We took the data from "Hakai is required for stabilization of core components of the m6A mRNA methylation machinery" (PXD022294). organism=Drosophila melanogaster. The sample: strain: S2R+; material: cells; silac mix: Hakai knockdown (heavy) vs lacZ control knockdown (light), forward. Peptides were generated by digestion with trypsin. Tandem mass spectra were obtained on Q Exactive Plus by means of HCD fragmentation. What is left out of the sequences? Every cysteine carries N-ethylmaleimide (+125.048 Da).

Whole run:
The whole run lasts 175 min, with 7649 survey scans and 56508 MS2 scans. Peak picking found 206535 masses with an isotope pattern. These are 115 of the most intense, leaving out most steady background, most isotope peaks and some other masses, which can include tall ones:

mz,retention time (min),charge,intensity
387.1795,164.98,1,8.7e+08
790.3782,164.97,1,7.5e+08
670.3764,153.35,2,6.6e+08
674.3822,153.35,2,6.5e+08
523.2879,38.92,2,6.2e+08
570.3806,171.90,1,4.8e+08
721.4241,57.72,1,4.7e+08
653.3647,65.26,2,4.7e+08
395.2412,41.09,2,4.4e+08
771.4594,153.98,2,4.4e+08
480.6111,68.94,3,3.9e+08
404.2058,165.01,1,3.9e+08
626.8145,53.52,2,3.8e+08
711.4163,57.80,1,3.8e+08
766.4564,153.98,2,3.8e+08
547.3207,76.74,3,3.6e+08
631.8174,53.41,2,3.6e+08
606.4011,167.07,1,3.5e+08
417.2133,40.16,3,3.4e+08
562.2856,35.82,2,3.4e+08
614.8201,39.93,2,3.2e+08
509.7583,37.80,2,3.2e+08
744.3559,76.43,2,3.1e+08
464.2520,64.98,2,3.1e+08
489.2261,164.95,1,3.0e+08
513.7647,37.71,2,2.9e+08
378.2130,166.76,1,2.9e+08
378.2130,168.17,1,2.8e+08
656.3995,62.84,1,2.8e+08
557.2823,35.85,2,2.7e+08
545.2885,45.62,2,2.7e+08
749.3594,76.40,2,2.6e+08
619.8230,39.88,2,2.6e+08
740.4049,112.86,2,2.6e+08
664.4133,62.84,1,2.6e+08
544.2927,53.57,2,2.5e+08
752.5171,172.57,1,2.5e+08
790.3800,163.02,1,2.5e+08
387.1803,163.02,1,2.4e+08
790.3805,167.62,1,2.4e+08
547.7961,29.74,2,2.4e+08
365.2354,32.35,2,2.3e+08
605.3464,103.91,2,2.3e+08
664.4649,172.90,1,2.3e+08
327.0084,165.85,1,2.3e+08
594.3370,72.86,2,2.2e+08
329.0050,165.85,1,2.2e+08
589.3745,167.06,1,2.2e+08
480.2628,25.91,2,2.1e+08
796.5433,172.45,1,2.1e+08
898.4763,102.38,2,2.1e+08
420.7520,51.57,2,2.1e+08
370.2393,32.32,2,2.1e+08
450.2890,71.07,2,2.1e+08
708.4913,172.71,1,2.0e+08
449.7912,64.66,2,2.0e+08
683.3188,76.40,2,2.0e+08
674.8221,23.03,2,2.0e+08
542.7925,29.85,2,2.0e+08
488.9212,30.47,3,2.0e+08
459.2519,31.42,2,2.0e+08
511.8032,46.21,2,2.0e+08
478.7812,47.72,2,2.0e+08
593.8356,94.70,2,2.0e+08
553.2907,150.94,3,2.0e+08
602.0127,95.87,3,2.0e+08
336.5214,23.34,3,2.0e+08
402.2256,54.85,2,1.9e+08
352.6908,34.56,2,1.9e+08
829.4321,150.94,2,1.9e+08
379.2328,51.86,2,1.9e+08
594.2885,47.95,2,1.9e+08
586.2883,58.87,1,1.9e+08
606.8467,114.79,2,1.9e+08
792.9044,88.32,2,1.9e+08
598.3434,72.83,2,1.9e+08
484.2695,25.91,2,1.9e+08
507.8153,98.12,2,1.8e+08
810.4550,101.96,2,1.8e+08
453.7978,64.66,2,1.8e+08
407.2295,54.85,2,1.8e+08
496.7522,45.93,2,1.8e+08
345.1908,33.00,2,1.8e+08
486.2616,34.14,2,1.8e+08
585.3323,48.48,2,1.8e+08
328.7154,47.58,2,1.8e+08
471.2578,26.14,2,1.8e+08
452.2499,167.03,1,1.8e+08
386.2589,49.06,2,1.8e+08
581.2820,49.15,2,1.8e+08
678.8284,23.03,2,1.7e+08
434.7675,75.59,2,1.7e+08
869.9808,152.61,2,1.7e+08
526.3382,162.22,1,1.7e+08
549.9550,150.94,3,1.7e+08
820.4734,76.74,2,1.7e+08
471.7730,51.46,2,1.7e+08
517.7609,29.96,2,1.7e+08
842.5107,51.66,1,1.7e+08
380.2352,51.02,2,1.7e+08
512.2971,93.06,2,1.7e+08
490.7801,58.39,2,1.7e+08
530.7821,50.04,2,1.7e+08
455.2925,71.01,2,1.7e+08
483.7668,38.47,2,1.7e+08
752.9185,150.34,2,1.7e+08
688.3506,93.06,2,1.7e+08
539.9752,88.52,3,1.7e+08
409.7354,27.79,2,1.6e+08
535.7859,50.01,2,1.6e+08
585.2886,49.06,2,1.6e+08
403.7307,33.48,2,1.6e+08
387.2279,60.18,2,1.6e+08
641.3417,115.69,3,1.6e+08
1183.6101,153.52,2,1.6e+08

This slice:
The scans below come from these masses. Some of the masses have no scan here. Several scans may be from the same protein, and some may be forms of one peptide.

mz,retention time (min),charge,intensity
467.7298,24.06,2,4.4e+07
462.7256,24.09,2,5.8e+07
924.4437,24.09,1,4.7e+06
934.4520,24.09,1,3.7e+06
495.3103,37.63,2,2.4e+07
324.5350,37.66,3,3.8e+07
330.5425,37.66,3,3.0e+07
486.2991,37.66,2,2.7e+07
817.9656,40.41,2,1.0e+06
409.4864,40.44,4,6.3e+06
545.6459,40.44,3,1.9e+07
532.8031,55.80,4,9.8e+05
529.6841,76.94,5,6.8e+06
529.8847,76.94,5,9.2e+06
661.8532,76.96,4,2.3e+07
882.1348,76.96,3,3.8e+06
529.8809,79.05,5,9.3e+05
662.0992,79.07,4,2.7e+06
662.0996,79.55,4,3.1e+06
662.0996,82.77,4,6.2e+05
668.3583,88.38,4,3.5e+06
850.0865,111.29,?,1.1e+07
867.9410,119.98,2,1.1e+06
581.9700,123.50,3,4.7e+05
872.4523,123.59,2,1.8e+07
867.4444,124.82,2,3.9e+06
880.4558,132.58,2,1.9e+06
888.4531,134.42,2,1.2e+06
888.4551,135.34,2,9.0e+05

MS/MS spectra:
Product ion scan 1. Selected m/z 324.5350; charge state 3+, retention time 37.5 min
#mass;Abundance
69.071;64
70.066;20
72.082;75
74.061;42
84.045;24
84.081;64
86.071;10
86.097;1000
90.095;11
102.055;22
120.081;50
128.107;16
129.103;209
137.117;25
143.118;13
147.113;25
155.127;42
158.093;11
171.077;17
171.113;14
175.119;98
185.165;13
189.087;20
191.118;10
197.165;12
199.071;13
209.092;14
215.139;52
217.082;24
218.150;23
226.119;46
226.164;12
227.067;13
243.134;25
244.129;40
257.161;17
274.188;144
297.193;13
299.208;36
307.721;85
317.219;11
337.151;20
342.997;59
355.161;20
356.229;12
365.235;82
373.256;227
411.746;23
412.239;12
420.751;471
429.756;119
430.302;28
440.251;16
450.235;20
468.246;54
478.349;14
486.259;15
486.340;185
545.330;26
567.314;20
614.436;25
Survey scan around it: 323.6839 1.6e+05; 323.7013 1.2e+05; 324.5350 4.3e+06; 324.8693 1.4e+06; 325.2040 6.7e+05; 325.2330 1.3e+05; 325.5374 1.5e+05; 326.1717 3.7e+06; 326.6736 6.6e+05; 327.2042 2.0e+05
Rank 1: IEDKLVVR (almost certain, 99%)
Marked peaks:
86.097,imm. L/I
420.751,y7-H2O 2+
373.256,y3
486.340,y4
274.188,y2
429.756,y7 2+
175.119,y1
307.721,y5 2+
365.235,y6 2+
72.082,imm. V
84.081,imm. K-NH3
468.246,b4-H2O
215.139,a2
244.129,internal DK
299.208,y5-NH3 2+
243.134,b2
614.436,y5
84.045,imm. E-H2O
102.055,imm. E
257.161,y2-NH3
486.259,b4
356.229,y3-NH3
158.093,y1-NH3

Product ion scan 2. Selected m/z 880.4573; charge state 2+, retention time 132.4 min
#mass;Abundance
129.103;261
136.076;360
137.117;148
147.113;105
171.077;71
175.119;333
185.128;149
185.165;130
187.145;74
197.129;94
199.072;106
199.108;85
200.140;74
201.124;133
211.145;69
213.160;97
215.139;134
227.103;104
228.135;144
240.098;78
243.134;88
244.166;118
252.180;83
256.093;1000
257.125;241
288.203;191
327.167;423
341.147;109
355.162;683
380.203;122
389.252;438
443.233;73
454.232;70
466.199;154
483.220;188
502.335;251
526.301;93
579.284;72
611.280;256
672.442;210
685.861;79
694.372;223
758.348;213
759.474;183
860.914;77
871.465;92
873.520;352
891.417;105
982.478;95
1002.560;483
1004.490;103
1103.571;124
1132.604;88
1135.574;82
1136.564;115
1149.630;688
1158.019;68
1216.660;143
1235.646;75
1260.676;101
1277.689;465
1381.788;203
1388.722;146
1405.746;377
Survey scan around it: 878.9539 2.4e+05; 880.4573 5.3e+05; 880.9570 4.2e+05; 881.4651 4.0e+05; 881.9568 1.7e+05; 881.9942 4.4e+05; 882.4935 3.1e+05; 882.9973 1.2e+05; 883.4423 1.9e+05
Rank 1: [Delta:H(2)C(2)]-DGGVQQFENSGLLTLR (highly likely, 85%) / none of these (less likely, 15%)
Marked peaks:
256.093,b3
1149.630,y10
355.162,b4
1002.560,y9
1277.689,y11
389.252,y3
327.167,a4
1405.746,y12
873.520,y8
175.119,y1
611.280,b6
502.335,y4
257.125,internal QQ
694.372,y12-H2O 2+
758.348,b7
672.442,y6
288.203,y2
483.220,b5
759.474,y7
466.199,b5-NH3
1388.722,y12-NH3
228.135,internal VQ
215.139,internal LT
199.072,b2
197.129,internal LT-H2O
1132.604,y10-NH3
187.145,internal LT-CO
200.140,internal VQ-CO
171.077,a2

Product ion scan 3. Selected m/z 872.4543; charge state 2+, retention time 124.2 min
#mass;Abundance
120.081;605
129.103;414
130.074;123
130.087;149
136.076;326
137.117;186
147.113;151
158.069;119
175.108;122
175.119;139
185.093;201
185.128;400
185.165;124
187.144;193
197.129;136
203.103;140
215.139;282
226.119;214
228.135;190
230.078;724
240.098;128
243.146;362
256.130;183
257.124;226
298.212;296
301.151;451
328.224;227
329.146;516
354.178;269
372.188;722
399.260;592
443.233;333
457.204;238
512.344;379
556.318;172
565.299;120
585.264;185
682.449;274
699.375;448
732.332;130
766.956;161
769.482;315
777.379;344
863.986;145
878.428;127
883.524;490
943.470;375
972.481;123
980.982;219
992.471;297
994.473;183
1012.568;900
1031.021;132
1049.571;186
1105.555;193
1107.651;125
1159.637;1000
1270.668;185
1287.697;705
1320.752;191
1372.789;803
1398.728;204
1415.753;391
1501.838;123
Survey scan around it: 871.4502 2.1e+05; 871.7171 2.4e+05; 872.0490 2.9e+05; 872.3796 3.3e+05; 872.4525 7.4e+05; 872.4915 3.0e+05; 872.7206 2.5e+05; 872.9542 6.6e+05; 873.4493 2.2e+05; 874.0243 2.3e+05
Rank 1: DGGVQQFENSGLLTLR[Label:13C(6)15N(4)] (almost certain, 99%)
Marked peaks:
1159.637,y10
1012.568,y9
230.078,b3
372.188,internal NSGL
1287.697,y11
120.081,imm. F
399.260,y3
329.146,b4
883.524,y8
301.151,a4
699.375,y12-H2O 2+
185.128,y1
1415.753,y12
512.344,y4
769.482,y7
298.212,y2
215.139,internal LT
682.449,y6
457.204,b5
328.224,internal LLT
257.124,internal QQ
1398.728,y12-NH3
187.144,internal LT-CO
228.135,internal VQ
585.264,b6
1270.668,y11-NH3
197.129,internal LT-H2O
732.332,b7

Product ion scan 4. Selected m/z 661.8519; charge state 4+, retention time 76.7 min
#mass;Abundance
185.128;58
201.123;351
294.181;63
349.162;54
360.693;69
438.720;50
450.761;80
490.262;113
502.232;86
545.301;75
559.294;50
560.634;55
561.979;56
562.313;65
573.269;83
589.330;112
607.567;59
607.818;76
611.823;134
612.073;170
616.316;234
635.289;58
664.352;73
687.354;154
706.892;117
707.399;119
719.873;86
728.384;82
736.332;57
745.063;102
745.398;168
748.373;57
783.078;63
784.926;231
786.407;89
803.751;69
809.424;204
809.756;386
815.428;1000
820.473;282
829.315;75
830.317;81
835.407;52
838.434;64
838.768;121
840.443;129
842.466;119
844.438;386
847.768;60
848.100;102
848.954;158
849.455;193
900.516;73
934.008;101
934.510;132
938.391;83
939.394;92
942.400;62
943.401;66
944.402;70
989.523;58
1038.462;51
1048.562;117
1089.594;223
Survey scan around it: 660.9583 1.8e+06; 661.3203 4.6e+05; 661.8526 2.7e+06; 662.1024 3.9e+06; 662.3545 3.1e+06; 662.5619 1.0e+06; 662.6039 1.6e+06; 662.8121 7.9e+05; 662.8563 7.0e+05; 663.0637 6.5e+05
Rank 1: LSPNHTQGLQLQTHPNVDKELFK (almost certain, 99%)
Marked peaks:
815.428,y21 3+
844.438,y22 3+
201.123,b2
784.926,y13 2+
1089.594,y9
849.455,y14 2+ isotope
612.073,y21 4+ isotope
745.398,y19 3+ isotope
848.954,y14 2+
611.823,y21 4+
934.510,y16 2+ isotope
840.443,y14-NH3 2+
1048.562,y18 2+
745.063,y19 3+
934.008,y16 2+
719.873,y12-NH3 2+
728.384,y12 2+
545.301,y9 2+
664.352,y11 2+
783.078,y20 3+
294.181,y2
989.523,y17-NH3 2+
635.289,internal PNHTQG
349.162,internal PNH
835.407,b8

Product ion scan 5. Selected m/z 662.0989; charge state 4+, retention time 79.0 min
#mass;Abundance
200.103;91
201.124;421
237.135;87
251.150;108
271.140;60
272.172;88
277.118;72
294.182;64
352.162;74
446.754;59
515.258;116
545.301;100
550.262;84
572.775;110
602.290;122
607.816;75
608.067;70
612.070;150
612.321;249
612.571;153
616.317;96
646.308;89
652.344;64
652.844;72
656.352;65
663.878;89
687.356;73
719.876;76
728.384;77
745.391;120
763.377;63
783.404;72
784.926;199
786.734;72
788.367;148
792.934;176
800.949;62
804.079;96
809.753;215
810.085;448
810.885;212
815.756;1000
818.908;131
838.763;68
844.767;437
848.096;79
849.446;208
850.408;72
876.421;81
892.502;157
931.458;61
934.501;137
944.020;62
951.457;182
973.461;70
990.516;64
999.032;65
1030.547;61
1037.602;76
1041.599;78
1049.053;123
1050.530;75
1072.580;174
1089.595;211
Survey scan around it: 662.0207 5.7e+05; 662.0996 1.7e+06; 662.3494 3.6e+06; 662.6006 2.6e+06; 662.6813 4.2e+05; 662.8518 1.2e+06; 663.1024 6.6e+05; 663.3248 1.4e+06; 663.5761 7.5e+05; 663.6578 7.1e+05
Relative to scan 4, the neutral mass is about 0.99 Da heavier. Recurring here: scan 4's b2, y2, y9, y9 2+, y12 2+ and y13 2+. Moved by the same mass, divided by the ion's charge: scan 4's y14 2+ to 849.446, y16 2+ to 934.501, y18 2+ to 1049.053, y19 3+ to 745.391, y20 3+ to 783.404.
Rank 1: LSPNHTQGLQ[Deamidated]LQTHPNVDKELFK (highly likely, 95%)
Marked peaks:
815.756,y21 3+
844.767,y22 3+
201.124,b2
612.321,y21 4+ isotope
1089.595,y9
849.446,y14 2+
784.926,y13 2+
612.571,y21 4+ 2nd isotope
612.070,y21 4+
934.501,y16 2+
818.908,b15-NH3 2+
1049.053,y18 2+
745.391,y19 3+
545.301,y9 2+
728.384,y12 2+
719.876,y12-NH3 2+
783.404,y20 3+
294.182,y2
931.458,b9-NH3

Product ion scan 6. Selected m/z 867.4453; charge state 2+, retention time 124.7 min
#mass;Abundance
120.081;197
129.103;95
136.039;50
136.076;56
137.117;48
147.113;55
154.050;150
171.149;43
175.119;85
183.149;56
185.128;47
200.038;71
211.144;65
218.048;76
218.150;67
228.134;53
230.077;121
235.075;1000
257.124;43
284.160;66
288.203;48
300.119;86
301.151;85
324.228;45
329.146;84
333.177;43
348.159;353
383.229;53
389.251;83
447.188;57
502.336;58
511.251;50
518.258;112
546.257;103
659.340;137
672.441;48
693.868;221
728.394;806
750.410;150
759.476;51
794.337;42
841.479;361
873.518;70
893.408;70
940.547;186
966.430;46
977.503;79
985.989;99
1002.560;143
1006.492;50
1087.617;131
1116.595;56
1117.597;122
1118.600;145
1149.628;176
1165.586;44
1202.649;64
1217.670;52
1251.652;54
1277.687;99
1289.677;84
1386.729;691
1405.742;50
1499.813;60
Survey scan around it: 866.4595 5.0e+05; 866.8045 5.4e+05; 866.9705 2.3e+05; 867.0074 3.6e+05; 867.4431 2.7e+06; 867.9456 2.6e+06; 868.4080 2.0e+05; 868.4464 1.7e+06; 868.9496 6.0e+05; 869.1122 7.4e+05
Against scan 3, the neutral mass is about 10.02 Da lighter. Shared peaks include that scan's b3 and b4. Moved by the same mass: scan 3's y3 to 389.251, y4 to 502.336, y6 to 672.441, y7 to 759.476, y8 to 873.518.
Rank 1: DGGVQQFENSGLLTLR (almost certain, 99%)
Marked peaks:
120.081,imm. F
1149.628,y10
1002.560,y9
230.077,b3
1277.687,y11
301.151,a4
175.119,y1
329.146,b4
389.251,y3
873.518,y8
502.336,y4
759.476,y7
1405.742,y12
672.441,y6
288.203,y2

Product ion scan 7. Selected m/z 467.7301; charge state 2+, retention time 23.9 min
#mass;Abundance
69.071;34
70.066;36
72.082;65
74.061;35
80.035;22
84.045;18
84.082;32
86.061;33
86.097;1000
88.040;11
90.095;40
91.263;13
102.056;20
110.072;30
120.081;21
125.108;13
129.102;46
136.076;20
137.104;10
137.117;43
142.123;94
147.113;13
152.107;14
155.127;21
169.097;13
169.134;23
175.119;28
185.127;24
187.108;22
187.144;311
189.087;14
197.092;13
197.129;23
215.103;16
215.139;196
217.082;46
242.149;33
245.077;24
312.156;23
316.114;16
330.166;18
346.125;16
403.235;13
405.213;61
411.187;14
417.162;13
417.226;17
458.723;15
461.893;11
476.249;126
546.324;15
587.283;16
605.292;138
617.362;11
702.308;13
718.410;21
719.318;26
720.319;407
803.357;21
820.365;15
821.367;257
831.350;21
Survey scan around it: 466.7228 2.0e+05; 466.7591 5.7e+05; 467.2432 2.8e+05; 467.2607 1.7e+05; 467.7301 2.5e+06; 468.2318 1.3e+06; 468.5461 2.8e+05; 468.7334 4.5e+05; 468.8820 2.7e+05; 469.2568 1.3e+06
Rank 1: ITDEAYGR[Label:13C(6)15N(4)] (almost certain, 99%)
Marked peaks:
86.097,imm. L/I
720.319,y6
187.144,a2
821.367,y7
215.139,b2
605.292,y5
476.249,y4
405.213,y3
217.082,internal TD
74.061,imm. T
242.149,y2
245.077,internal DE
185.127,y1
197.129,b2-H2O
312.156,b3-H2O
803.357,y7-H2O
136.076,imm. Y
102.056,imm. E
84.045,imm. E-H2O
330.166,b3
587.283,y5-H2O
316.114,internal DEA
346.125,internal TDE
458.723,prec-H2O 2+
411.187,y7 2+
189.087,internal TD-CO
702.308,y6-H2O
417.162,internal TDEA
88.040,imm. D

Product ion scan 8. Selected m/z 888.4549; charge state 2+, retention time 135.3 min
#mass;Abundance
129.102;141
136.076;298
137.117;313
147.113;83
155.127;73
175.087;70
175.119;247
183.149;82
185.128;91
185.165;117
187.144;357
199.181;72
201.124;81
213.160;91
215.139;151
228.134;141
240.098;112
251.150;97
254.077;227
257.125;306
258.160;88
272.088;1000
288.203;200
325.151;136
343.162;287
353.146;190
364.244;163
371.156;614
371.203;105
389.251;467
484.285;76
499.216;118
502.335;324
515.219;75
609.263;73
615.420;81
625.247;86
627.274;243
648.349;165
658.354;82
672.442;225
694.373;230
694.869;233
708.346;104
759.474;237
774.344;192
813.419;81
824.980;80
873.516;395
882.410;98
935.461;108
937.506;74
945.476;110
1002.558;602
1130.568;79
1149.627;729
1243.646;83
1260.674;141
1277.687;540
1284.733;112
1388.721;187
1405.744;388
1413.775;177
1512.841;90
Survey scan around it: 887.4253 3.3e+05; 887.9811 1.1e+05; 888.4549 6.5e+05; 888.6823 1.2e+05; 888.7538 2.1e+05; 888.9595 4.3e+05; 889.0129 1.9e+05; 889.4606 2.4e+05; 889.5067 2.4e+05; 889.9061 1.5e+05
Against scan 6, this peptide measures about 42.02 Da heavier. The peaks in common include scan 6's y4, y6, y7, y8, y9, y10, y11 and y12. Moved by the same mass: that scan's b4 to 371.156.
Rank 1: [Acetyl]-DGGVQQFENSGLLTLR (more likely than not, 70%) / none of these (less likely, 30%)
Marked peaks:
272.088,b3
1149.627,y10
371.156,b4
1002.558,y9
1277.687,y11
389.251,y3
873.516,y8
1405.744,y12
187.144,internal LT-CO
502.335,y4
257.125,internal QQ
343.162,a4
175.119,y1
627.274,b6
759.474,y7
694.869,y12-NH3 2+
694.373,y12-H2O 2+
254.077,b3-H2O
672.442,y6
288.203,y2
774.344,b7
353.146,b4-H2O
1388.721,y12-NH3
215.139,internal LT
228.134,internal VQ
499.216,b5
615.420,y5
609.263,b6-H2O

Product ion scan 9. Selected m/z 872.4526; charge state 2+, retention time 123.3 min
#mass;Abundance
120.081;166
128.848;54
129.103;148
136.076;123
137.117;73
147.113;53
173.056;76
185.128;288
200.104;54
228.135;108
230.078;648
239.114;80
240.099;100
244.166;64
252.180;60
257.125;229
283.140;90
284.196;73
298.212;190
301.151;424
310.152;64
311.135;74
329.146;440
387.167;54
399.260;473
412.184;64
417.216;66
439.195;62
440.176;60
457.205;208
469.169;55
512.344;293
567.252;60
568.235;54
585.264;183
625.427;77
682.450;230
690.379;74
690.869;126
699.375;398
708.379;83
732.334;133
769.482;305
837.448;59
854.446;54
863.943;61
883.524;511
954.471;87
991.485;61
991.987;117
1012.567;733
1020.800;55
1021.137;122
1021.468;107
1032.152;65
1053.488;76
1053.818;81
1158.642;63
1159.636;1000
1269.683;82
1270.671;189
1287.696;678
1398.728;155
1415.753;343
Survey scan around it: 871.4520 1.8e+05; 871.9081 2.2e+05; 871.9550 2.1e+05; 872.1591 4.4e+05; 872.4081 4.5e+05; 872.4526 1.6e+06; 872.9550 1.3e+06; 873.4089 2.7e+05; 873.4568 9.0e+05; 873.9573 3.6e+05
Same precursor as scan 3. The peaks in common include that scan's y4, y6, y7, y8, y9, y10, y11 and y12.
Rank 1: DGGVQQFENSGLLTLR[Label:13C(6)15N(4)] (almost certain, 99%)
Marked peaks:
1159.636,y10
1012.567,y9
1287.696,y11
230.078,b3
883.524,y8
399.260,y3
329.146,b4
301.151,a4
699.375,y12-H2O 2+
1415.753,y12
769.482,y7
512.344,y4
185.128,y1
682.450,y6
257.125,internal QQ
457.205,b5
298.212,y2
1270.671,y11-NH3
585.264,b6
120.081,imm. F
1398.728,y12-NH3
732.334,b7
228.135,internal VQ
708.379,y12 2+
1269.683,y11-H2O
625.427,y5
173.056,b2
311.135,b4-H2O
284.196,internal GLL
439.195,b5-H2O
863.943,prec-NH3 2+
567.252,b6-H2O
440.176,b5-NH3
568.235,b6-NH3

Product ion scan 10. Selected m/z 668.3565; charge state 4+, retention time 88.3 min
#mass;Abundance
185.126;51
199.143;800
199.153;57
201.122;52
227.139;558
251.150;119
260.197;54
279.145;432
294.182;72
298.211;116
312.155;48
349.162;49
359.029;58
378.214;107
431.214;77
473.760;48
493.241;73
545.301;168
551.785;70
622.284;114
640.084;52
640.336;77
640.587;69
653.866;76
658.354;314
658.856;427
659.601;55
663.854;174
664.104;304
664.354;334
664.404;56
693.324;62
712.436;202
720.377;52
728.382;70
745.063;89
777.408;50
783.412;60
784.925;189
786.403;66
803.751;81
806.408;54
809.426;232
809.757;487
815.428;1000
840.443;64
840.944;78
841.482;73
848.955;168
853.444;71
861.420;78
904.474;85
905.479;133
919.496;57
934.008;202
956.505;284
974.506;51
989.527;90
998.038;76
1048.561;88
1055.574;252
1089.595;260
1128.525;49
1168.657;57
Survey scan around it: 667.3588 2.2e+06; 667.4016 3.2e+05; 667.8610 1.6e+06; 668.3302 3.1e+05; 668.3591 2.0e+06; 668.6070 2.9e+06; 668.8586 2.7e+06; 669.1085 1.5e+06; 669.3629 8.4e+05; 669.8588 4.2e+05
Compared with scan 4, the neutral mass is about 26.02 Da heavier. Shared peaks include scan 4's y11 2+, y12 2+, y13 2+, y14 2+, y16 2+, y18 2+, y19 3+ and y21 3+. Shifted by that mass: that scan's b2 to 227.139, b8 to 861.420.
Rank 1: [Delta:H(2)C(2)]-LSPNHTQGLQLQTHPNVDKELFK (about even, 50%) / none of these (about even, 50%)
Marked peaks:
815.428,y21 3+
199.143,a2
227.139,b2
279.145,b5-H2O 2+
664.354,y11 2+
664.104,prec-NH3 4+
1089.595,y9
934.008,y16 2+
784.925,y13 2+
663.854,prec-H2O 4+
545.301,y9 2+
848.955,y14 2+
989.527,y17-NH3 2+
745.063,y19 3+
1048.561,y18 2+
840.944,y14-NH3 2+ isotope
861.420,b8
431.214,b8 2+
998.038,y17 2+
294.182,y2
551.785,b10 2+
728.382,y12 2+
840.443,y14-NH3 2+
664.404,y5
974.506,b9
349.162,internal PNH

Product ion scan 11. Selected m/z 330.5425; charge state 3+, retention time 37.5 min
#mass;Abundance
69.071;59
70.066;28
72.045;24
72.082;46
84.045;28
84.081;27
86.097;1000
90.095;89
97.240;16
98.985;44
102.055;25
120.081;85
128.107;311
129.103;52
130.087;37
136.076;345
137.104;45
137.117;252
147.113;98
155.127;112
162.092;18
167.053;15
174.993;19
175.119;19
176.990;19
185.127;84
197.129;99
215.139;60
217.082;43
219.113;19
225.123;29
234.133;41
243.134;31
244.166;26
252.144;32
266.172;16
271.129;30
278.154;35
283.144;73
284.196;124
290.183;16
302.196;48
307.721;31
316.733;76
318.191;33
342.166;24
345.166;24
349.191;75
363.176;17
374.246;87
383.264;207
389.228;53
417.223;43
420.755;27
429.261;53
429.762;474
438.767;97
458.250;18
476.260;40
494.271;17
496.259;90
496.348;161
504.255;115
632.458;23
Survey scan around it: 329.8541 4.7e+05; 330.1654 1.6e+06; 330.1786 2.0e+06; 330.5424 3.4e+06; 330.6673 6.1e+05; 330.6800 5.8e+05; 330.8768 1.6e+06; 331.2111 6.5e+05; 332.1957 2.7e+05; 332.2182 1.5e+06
Relative to scan 1, the neutral mass is about 18.02 Da heavier. Recurring here: that scan's b2. Moved by the same mass, divided by the ion's charge: scan 1's y5 to 632.458, y5 2+ to 316.733, y6 2+ to 374.246, y7 2+ to 438.767.
Rank 1: IEDK[Label:13C(6)15N(2)]LVVR[Label:13C(6)15N(4)] (almost certain, 99%)
Marked peaks:
86.097,imm. L/I
429.762,y7-H2O 2+
383.264,y3
496.348,y4
284.196,y2
438.767,y7 2+
374.246,y6 2+
185.127,y1
316.733,y5 2+
215.139,a2
72.082,imm. V
476.260,b4-H2O
252.144,internal DK[Label:13C(6)15N(2)]
243.134,b2
225.123,b2-H2O
84.045,imm. E-H2O
102.055,imm. E
632.458,y5
494.271,b4

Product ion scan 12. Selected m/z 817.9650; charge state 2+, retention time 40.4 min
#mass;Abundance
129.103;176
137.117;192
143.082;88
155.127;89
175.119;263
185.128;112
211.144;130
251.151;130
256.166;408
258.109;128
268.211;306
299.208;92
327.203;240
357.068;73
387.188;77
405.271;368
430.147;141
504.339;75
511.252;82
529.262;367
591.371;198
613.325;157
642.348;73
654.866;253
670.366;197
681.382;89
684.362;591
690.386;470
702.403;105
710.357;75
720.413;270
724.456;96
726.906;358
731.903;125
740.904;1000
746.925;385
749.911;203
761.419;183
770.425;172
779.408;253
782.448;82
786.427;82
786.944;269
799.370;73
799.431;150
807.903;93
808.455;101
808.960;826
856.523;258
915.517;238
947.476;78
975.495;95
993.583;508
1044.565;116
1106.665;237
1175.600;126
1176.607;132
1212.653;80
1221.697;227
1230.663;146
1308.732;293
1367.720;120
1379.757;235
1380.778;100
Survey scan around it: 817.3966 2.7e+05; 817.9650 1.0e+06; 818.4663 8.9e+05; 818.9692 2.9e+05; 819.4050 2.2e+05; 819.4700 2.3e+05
Rank 1: AAIASDIHK[Label:13C(6)15N(2)]ESVHLK[Label:13C(6)15N(2)] (almost certain, 99%)
Marked peaks:
740.904,b14 2+
808.960,prec-H2O 2+
684.362,b13 2+
993.583,y8
690.386,y12 2+
256.166,b3
746.925,y13 2+
405.271,y3
529.262,b6
268.211,y2
1308.732,y11
720.413,y6
856.523,y7
654.866,y11 2+
779.408,b8
327.203,b4
915.517,b9
1106.665,y9
1379.757,y12
1221.697,y10
591.371,y5
137.117,y1-H2O
1230.663,b12
251.151,internal IH
731.903,b14-H2O 2+
1367.720,b13
1044.565,b10
185.128,internal AI
702.403,y6-H2O
299.208,a4
681.382,y12-H2O 2+
155.127,y1
143.082,b2
782.448,y14 2+
511.252,b6-H2O
1212.653,b12-H2O
387.188,internal IASD
504.339,y4
642.348,b7

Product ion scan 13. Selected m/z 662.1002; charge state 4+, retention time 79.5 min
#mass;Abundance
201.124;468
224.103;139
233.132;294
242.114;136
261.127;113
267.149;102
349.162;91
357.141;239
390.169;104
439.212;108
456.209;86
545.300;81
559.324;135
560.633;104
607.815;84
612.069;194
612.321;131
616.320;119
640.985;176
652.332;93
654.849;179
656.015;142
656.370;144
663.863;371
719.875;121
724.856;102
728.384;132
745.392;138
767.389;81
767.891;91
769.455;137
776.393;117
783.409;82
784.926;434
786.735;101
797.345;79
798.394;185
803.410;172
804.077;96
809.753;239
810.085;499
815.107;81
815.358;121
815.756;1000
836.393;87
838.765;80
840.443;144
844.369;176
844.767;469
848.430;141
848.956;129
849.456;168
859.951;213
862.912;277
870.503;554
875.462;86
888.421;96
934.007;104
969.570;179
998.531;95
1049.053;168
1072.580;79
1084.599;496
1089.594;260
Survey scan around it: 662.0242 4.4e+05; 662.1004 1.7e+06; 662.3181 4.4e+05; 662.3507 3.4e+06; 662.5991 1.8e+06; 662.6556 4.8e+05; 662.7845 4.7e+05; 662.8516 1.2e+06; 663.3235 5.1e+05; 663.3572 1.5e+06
Same precursor as scan 5 and at about the same time. A modification may sit on another residue here, which would move the fragments between the two sites. Shared peaks include scan 5's y12 2+, y13 2+, y18 2+, y19 3+, y20 3+, y21 3+, y21 4+ and y22 3+.
Rank 1: LSPNHTQ[Deamidated]GLQLQTHPNVDKELFK (highly likely, 95%)
Marked peaks:
815.756,y21 3+
844.767,y22 3+
201.124,b2
784.926,y13 2+
1089.594,y9
612.069,y21 4+
849.456,y14 2+ isotope
1049.053,y18 2+
840.443,y14-NH3 2+
745.392,y19 3+
728.384,y12 2+
612.321,y21 4+ isotope
848.956,y14 2+
719.875,y12-NH3 2+
934.007,y16 2+
998.531,y17 2+
349.162,internal PNH
836.393,b8
783.409,y20 3+
545.300,y9 2+

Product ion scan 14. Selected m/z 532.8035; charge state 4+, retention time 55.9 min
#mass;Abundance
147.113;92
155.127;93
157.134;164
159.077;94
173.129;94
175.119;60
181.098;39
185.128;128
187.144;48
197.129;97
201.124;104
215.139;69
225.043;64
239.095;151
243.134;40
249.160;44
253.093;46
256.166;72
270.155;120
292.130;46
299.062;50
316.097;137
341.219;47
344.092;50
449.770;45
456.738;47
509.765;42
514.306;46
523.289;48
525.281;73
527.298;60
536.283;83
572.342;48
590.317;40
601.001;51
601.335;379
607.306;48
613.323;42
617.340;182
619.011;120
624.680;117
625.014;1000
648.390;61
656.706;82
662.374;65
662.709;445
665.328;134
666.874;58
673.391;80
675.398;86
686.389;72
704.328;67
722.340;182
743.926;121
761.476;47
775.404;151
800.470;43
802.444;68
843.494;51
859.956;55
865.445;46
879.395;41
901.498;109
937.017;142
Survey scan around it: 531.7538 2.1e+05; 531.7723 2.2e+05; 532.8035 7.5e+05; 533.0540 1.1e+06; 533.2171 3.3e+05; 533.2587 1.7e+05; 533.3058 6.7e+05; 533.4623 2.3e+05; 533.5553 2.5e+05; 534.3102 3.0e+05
Relative to scan 12, this peptide measures about 493.27 Da heavier. Shared peaks include scan 12's b3 and y1. Moved by the same mass, divided by the ion's charge: scan 12's y2 to 761.476 (y6 here), y11 2+ to 901.498 (y15 2+ here), y12 2+ to 937.017 (y16 2+ here).
Rank 1: AAIASDIHK[Label:13C(6)15N(2)]ESVHLK[Label:13C(6)15N(2)]IEDK[Label:13C(6)15N(2)] (almost certain, 99%)
Marked peaks:
625.014,y16 3+
662.709,y17 3+
601.335,y15 3+
157.134,internal AI-CO
937.017,y16 2+
185.128,internal AI
743.926,y12 2+
270.155,y2
901.498,y15 2+
159.077,internal AS
155.127,y1
675.398,y11 2+
686.389,y18 3+
256.166,b3
215.139,internal IE-CO
648.390,y5
761.476,y6
449.770,y7 2+
800.470,y13 2+
243.134,internal IE

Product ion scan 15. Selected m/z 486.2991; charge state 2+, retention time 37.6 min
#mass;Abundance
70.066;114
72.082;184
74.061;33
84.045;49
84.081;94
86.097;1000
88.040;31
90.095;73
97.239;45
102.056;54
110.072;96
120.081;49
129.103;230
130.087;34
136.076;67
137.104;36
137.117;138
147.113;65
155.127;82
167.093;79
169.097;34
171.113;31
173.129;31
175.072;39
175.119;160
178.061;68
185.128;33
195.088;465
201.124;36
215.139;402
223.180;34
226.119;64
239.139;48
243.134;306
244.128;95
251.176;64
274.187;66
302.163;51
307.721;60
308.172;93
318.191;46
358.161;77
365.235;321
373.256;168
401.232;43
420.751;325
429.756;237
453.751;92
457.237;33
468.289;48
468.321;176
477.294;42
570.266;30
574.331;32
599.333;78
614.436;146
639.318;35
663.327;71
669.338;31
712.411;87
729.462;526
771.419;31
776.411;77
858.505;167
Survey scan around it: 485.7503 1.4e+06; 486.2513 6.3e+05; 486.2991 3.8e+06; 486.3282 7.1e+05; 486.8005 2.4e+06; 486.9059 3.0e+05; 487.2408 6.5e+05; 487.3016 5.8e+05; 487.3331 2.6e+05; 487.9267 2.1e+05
The same neutral mass as scan 1, at another charge and at about the same time. The peaks in common include scan 1's b2, y1, y2, y3, y5, y5 2+, y6 2+ and y7 2+.
Rank 1: IEDKLVVR (almost certain, 99%)
Marked peaks:
86.097,imm. L/I
729.462,y6
215.139,a2
420.751,y7-H2O 2+
365.235,y6 2+
243.134,b2
429.756,y7 2+
72.082,imm. V
373.256,y3
858.505,y7
175.119,y1
614.436,y5
244.128,internal DK
84.081,imm. K-NH3
358.161,b3
274.187,y2
307.721,y5 2+
102.056,imm. E
84.045,imm. E-H2O
477.294,prec-H2O 2+
88.040,imm. D

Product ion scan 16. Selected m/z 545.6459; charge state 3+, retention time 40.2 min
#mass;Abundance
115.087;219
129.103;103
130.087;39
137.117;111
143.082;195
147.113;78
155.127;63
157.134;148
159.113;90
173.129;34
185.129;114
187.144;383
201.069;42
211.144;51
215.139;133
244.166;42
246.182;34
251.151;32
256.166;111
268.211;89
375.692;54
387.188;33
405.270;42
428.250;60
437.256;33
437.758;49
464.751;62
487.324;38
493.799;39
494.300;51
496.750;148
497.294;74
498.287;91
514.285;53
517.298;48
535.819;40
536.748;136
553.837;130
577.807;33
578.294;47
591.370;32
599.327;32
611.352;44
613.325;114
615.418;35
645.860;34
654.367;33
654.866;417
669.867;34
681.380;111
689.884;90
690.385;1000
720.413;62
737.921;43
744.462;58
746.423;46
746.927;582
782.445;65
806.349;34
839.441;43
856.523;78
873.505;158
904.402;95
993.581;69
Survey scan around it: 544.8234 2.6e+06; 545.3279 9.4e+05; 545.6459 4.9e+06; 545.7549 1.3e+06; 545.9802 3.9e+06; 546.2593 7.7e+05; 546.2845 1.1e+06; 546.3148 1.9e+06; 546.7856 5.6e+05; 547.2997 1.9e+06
Same neutral mass as scan 12, in a different charge state and at about the same time. Recurring here: scan 12's y5, y6, y7, y8, y11 2+, y12 2+, y13 2+ and y14 2+.
Rank 1: AAIASDIHK[Label:13C(6)15N(2)]ESVHLK[Label:13C(6)15N(2)] (almost certain, 99%)
Marked peaks:
690.385,y12 2+
746.927,y13 2+
654.866,y11 2+
115.087,a2
143.082,b2
157.134,internal AI-CO
553.837,y9 2+
185.129,internal AI
137.117,y1-H2O
681.380,y12-H2O 2+
256.166,b3
498.287,y13 3+
268.211,y2
856.523,y7
497.294,y8 2+
993.581,y8
782.445,y14 2+
155.127,y1
720.413,y6
611.352,y10 2+
737.921,y13-H2O 2+
405.270,y3
645.860,y11-H2O 2+
387.188,internal IASD
251.151,internal IH
591.370,y5

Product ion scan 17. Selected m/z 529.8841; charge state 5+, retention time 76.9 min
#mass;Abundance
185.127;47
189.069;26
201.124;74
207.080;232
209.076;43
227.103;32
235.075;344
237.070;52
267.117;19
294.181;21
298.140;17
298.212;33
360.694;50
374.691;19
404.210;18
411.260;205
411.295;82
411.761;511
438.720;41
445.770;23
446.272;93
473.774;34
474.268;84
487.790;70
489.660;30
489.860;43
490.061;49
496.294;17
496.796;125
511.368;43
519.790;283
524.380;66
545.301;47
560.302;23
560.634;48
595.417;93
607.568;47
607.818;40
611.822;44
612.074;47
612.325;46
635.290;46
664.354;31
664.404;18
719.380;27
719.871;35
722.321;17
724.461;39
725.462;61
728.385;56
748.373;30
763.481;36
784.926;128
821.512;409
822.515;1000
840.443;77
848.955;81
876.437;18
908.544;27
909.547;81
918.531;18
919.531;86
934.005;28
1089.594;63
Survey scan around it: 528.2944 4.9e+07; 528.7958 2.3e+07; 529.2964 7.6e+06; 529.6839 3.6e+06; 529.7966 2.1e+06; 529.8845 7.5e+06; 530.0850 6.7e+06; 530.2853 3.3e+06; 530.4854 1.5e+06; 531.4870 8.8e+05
Rank 1: LSPNHTQGLQLQTHPNVDKELFK selected as M+1 (highly likely, 85%) / none of these (less likely, 15%)
Marked peaks:
784.926,y13 2+
848.955,y14 2+
840.443,y14-NH3 2+
201.124,b2
1089.594,y9
728.385,y12 2+
490.061,y21 5+ 2nd isotope
545.301,y9 2+
489.860,y21 5+ isotope
719.871,y12-NH3 2+
664.354,y11 2+
489.660,y21 5+
934.005,y16 2+
719.380,y12-H2O 2+
294.181,y2
664.404,y5

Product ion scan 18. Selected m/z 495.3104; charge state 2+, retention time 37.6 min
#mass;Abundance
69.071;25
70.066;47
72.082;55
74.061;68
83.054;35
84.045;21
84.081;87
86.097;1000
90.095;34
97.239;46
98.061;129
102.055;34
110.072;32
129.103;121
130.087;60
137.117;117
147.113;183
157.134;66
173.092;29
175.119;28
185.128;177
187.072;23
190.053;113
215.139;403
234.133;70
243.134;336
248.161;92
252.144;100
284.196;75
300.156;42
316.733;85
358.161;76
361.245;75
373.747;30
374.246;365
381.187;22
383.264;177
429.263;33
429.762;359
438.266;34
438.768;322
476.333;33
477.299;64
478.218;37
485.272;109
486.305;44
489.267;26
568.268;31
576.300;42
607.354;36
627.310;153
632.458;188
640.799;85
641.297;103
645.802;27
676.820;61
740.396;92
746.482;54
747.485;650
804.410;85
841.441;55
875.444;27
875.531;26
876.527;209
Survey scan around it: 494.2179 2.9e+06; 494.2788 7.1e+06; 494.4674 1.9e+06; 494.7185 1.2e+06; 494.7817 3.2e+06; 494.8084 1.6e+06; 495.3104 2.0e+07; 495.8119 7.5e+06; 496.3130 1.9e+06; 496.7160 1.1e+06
The same neutral mass as scan 11, in a different charge state and at about the same time. Shared peaks include that scan's b2, y1, y2, y3, y5, y5 2+, y6 2+ and y7 2+.
Rank 1: IEDK[Label:13C(6)15N(2)]LVVR[Label:13C(6)15N(4)] (almost certain, 99%)
Marked peaks:
86.097,imm. L/I
747.485,y6
215.139,a2
374.246,y6 2+
429.762,y7-H2O 2+
243.134,b2
438.768,y7 2+
876.527,y7
632.458,y5
185.128,y1
383.264,y3
252.144,internal DK[Label:13C(6)15N(2)]
316.733,y5 2+
358.161,b3
284.196,y2
72.082,imm. V
486.305,prec-H2O 2+
607.354,b5
102.055,imm. E
381.187,internal EDK[Label:13C(6)15N(2)]
84.045,imm. E-H2O

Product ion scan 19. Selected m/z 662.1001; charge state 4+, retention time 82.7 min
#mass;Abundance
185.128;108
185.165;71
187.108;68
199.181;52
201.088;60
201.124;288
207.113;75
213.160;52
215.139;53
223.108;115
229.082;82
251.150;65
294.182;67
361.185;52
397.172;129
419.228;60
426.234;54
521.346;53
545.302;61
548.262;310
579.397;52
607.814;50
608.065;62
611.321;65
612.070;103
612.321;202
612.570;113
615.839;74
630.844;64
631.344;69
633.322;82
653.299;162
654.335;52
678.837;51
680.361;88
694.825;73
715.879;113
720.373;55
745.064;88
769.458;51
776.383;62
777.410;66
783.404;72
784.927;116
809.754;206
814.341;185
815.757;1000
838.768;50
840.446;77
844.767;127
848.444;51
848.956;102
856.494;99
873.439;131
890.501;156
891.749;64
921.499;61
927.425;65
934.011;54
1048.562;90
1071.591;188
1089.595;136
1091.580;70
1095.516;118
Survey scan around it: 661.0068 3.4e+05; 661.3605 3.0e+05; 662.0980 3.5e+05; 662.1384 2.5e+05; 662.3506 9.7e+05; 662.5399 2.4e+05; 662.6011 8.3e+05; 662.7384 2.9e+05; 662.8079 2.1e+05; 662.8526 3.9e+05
The same precursor as scan 13, but 3 min later. A modification may sit on another residue here, which would move the fragments between the two sites. The peaks in common include scan 13's y9 2+, y13 2+, y14 2+, y16 2+, y20 3+, y21 3+, y21 4+ and y22 3+.
Rank 1: LSPN[Deamidated]HTQGLQLQTHPNVDKELFK (more likely than not, 70%) / LSPNHTQ[Deamidated]GLQLQTHPNVDKELFK (less likely, 10%) / LSPNHTQGLQLQTHPNVDKELFK selected as M+1 (less likely, 5%) / none of these (less likely, 15%)
Marked peaks (best match):
815.757,y21 3+
201.124,b2
612.321,y21 4+ isotope
1071.591,y9-H2O
1089.595,y9
844.767,y22 3+
784.927,y13 2+
612.570,y21 4+ 2nd isotope
612.070,y21 4+
848.956,y14 2+
1048.562,y18 2+
745.064,y19 3+
840.446,y14-NH3 2+
783.404,y20 3+
294.182,y2
545.302,y9 2+
934.011,y16 2+

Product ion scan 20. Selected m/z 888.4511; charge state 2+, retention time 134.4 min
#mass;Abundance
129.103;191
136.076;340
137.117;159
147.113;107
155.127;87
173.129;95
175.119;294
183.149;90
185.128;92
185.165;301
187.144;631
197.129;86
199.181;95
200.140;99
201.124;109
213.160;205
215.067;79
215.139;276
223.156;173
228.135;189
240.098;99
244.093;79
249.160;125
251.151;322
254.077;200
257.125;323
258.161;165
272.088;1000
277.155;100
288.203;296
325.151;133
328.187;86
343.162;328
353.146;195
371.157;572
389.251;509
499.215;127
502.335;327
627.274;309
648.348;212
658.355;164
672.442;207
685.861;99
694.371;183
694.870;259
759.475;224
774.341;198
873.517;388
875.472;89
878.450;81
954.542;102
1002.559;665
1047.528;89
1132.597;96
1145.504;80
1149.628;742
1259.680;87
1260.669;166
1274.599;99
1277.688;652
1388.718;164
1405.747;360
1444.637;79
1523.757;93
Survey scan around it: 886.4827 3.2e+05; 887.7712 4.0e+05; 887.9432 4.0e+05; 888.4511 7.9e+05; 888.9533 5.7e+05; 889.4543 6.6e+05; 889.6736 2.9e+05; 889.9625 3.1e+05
Relative to scan 6, this peptide measures about 42.01 Da heavier. Recurring here: that scan's y4, y6, y7, y8, y9, y10, y11 and y12. Shifted by that mass: scan 6's b3 to 272.088, b4 to 371.157.
Rank 1: [Acetyl]-DGGVQQFENSGLLTLR (more likely than not, 80%) / none of these (less likely, 20%)
Marked peaks:
272.088,b3
1149.628,y10
1002.559,y9
1277.688,y11
187.144,internal LT-CO
371.157,b4
389.251,y3
873.517,y8
1405.747,y12
343.162,a4
502.335,y4
257.125,internal QQ
627.274,b6
288.203,y2
175.119,y1
215.139,internal LT
694.870,y12-NH3 2+
759.475,y7
672.442,y6
254.077,b3-H2O
774.341,b7
353.146,b4-H2O
228.135,internal VQ
694.371,y12-H2O 2+
1260.669,y11-NH3
1388.718,y12-NH3
499.215,b5
200.140,internal VQ-CO
1132.597,y10-NH3
1259.680,y11-H2O
197.129,internal LT-H2O
244.093,a3
215.067,b2

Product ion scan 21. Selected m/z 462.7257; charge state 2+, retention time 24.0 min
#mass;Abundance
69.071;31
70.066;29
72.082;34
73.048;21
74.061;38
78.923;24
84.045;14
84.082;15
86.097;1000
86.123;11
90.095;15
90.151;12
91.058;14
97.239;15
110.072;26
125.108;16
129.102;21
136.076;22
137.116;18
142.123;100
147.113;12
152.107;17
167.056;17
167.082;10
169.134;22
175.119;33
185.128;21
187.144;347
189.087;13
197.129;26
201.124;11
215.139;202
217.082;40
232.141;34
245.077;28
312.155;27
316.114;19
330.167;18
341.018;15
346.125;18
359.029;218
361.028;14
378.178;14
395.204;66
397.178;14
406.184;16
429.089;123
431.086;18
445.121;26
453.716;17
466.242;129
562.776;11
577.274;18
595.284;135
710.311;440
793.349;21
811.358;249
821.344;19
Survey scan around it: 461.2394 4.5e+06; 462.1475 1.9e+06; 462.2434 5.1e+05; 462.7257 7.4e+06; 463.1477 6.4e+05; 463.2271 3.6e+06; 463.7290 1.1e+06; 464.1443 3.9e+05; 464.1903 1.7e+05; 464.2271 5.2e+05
Compared with scan 7, the neutral mass is about 10.01 Da lighter. Shared peaks include that scan's b2 and b3. Moved by the same mass: scan 7's y1 to 175.119, y2 to 232.141, y3 to 395.204, y4 to 466.242, y5 to 595.284.
Rank 1: ITDEAYGR (almost certain, 99%)
Marked peaks:
86.097,imm. L/I
710.311,y6
187.144,a2
811.358,y7
215.139,b2
595.284,y5
466.242,y4
395.204,y3
217.082,internal TD
74.061,imm. T
232.141,y2
175.119,y1
245.077,internal DE
312.155,b3-H2O
197.129,b2-H2O
136.076,imm. Y
793.349,y7-H2O
316.114,internal DEA
346.125,internal TDE
330.167,b3
577.274,y5-H2O
453.716,prec-H2O 2+
406.184,y7 2+
378.178,y3-NH3
397.178,y7-H2O 2+
84.045,imm. E-H2O
189.087,internal TD-CO

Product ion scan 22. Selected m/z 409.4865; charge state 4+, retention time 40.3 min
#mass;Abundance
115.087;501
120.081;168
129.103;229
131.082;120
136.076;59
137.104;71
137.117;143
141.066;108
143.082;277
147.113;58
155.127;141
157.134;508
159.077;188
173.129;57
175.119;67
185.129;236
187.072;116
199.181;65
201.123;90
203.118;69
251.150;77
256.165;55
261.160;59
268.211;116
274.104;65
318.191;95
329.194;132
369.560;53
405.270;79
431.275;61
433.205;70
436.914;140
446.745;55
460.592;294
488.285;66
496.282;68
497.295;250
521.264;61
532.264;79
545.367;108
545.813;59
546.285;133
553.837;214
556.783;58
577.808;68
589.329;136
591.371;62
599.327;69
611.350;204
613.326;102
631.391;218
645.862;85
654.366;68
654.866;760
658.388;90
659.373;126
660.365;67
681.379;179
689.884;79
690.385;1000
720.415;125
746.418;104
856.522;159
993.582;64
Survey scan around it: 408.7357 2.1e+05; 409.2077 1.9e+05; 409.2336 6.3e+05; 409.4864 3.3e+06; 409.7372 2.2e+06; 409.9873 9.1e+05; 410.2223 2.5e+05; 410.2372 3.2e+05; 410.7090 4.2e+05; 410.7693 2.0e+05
The same neutral mass as scan 16, in a different charge state and at about the same time. Shared peaks include that scan's y6, y7, y8, y8 2+, y9 2+, y10 2+, y11 2+ and y12 2+.
Rank 1: AAIASDIHK[Label:13C(6)15N(2)]ESVHLK[Label:13C(6)15N(2)] (almost certain, 99%)
Marked peaks:
690.385,y12 2+
654.866,y11 2+
157.134,internal AI-CO
115.087,a2
460.592,y12 3+
143.082,b2
497.295,y8 2+
185.129,internal AI
553.837,y9 2+
611.350,y10 2+
159.077,internal AS
681.379,y12-H2O 2+
856.522,y7
137.117,y1-H2O
155.127,y1
436.914,y11 3+
720.415,y6
131.082,internal AS-CO
268.211,y2
141.066,internal AS-H2O
645.862,y11-H2O 2+
405.270,y3
251.150,internal IH
488.285,y8-H2O 2+
274.104,internal ASD
993.582,y8
591.371,y5
256.165,b3
369.560,y9 3+

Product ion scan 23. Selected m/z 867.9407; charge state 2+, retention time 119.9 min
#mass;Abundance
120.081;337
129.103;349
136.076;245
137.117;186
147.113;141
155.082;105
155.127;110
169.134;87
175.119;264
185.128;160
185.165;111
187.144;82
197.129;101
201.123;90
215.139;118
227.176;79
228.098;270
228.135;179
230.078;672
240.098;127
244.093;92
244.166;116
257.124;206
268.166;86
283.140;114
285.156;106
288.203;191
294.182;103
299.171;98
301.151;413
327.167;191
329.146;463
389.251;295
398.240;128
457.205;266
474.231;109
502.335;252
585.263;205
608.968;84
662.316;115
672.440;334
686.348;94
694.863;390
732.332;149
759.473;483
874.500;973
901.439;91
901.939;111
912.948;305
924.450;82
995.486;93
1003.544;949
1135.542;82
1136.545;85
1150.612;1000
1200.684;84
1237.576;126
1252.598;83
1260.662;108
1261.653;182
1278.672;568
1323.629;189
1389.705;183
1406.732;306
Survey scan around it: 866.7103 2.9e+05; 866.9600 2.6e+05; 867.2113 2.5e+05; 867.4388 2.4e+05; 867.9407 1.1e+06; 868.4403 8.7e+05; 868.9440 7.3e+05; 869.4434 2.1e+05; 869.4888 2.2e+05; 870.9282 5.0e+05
Against scan 6, the neutral mass is about 0.99 Da heavier. Recurring here: that scan's b3, b4, y1, y2, y3, y4, y6 and y7. Moved by the same mass: scan 6's y8 to 874.500, y9 to 1003.544, y10 to 1150.612, y11 to 1278.672, y12 to 1406.732.
Rank 1: DGGVQQFEN[Deamidated]SGLLTLR (almost certain, 99%)
Marked peaks:
1150.612,y10
874.500,y8
1003.544,y9
230.078,b3
1278.672,y11
759.473,y7
329.146,b4
301.151,a4
694.863,y12-H2O 2+
120.081,imm. F
672.440,y6
1406.732,y12
389.251,y3
457.205,b5
175.119,y1
502.335,y4
257.124,internal QQ
585.263,b6
288.203,y2
1389.705,y12-NH3
1261.653,y11-NH3
228.135,internal VQ
732.332,b7
215.139,internal LT
1260.662,y11-H2O
285.156,internal GVQ
197.129,internal LT-H2O
187.144,internal LT-CO
227.176,internal LL

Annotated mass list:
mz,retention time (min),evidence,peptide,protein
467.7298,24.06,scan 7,ITDEAYGR[Label:13C(6)15N(4)],deltaCOP
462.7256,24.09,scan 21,ITDEAYGR,deltaCOP
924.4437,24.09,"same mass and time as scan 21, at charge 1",ITDEAYGR,deltaCOP
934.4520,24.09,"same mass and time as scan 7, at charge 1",ITDEAYGR[Label:13C(6)15N(4)],deltaCOP
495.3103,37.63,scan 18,IEDK[Label:13C(6)15N(2)]LVVR[Label:13C(6)15N(4)],deltaCOP
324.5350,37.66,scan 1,IEDKLVVR,deltaCOP
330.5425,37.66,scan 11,IEDK[Label:13C(6)15N(2)]LVVR[Label:13C(6)15N(4)],deltaCOP
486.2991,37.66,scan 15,IEDKLVVR,deltaCOP
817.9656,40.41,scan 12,AAIASDIHK[Label:13C(6)15N(2)]ESVHLK[Label:13C(6)15N(2)],deltaCOP
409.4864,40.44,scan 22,AAIASDIHK[Label:13C(6)15N(2)]ESVHLK[Label:13C(6)15N(2)],deltaCOP
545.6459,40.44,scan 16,AAIASDIHK[Label:13C(6)15N(2)]ESVHLK[Label:13C(6)15N(2)],deltaCOP
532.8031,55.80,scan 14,AAIASDIHK[Label:13C(6)15N(2)]ESVHLK[Label:13C(6)15N(2)]IEDK[Label:13C(6)15N(2)],deltaCOP
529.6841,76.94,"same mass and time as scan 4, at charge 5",LSPNHTQGLQLQTHPNVDKELFK,deltaCOP
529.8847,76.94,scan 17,LSPNHTQGLQLQTHPNVDKELFK selected as M+1,deltaCOP
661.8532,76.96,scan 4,LSPNHTQGLQLQTHPNVDKELFK,deltaCOP
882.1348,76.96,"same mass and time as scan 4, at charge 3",LSPNHTQGLQLQTHPNVDKELFK,deltaCOP
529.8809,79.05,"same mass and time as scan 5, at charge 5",LSPNHTQGLQ[Deamidated]LQTHPNVDKELFK,deltaCOP
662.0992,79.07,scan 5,LSPNHTQGLQ[Deamidated]LQTHPNVDKELFK,deltaCOP
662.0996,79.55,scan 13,LSPNHTQ[Deamidated]GLQLQTHPNVDKELFK,deltaCOP
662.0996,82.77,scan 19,LSPN[Deamidated]HTQGLQLQTHPNVDKELFK (modification uncertain),deltaCOP
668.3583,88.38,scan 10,[Delta:H(2)C(2)]-LSPNHTQGLQLQTHPNVDKELFK (uncertain),"deltaCOP, if the peptide is right"
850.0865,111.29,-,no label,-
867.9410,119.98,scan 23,DGGVQQFEN[Deamidated]SGLLTLR,deltaCOP
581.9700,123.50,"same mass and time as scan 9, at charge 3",DGGVQQFENSGLLTLR[Label:13C(6)15N(4)],deltaCOP
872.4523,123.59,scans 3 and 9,DGGVQQFENSGLLTLR[Label:13C(6)15N(4)],deltaCOP
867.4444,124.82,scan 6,DGGVQQFENSGLLTLR,deltaCOP
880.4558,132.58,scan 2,[Delta:H(2)C(2)]-DGGVQQFENSGLLTLR,deltaCOP
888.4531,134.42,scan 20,[Acetyl]-DGGVQQFENSGLLTLR (uncertain),"deltaCOP, if the peptide is right"
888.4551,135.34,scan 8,[Acetyl]-DGGVQQFENSGLLTLR (uncertain),"deltaCOP, if the peptide is right"

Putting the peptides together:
- Scans 1, 2, 3, 4, 5, 6, 7, 9, 11, 12, 13, 14, 15, 16, 17, 18, 19, 21, 22 and 23: 6 peptides of Coatomer subunit delta (deltaCOP, Q9W555). These scans cover residues 283-305, 309-332 and 337-359 of its 532 residues. Scans 8, 10 and 20 may belong here too.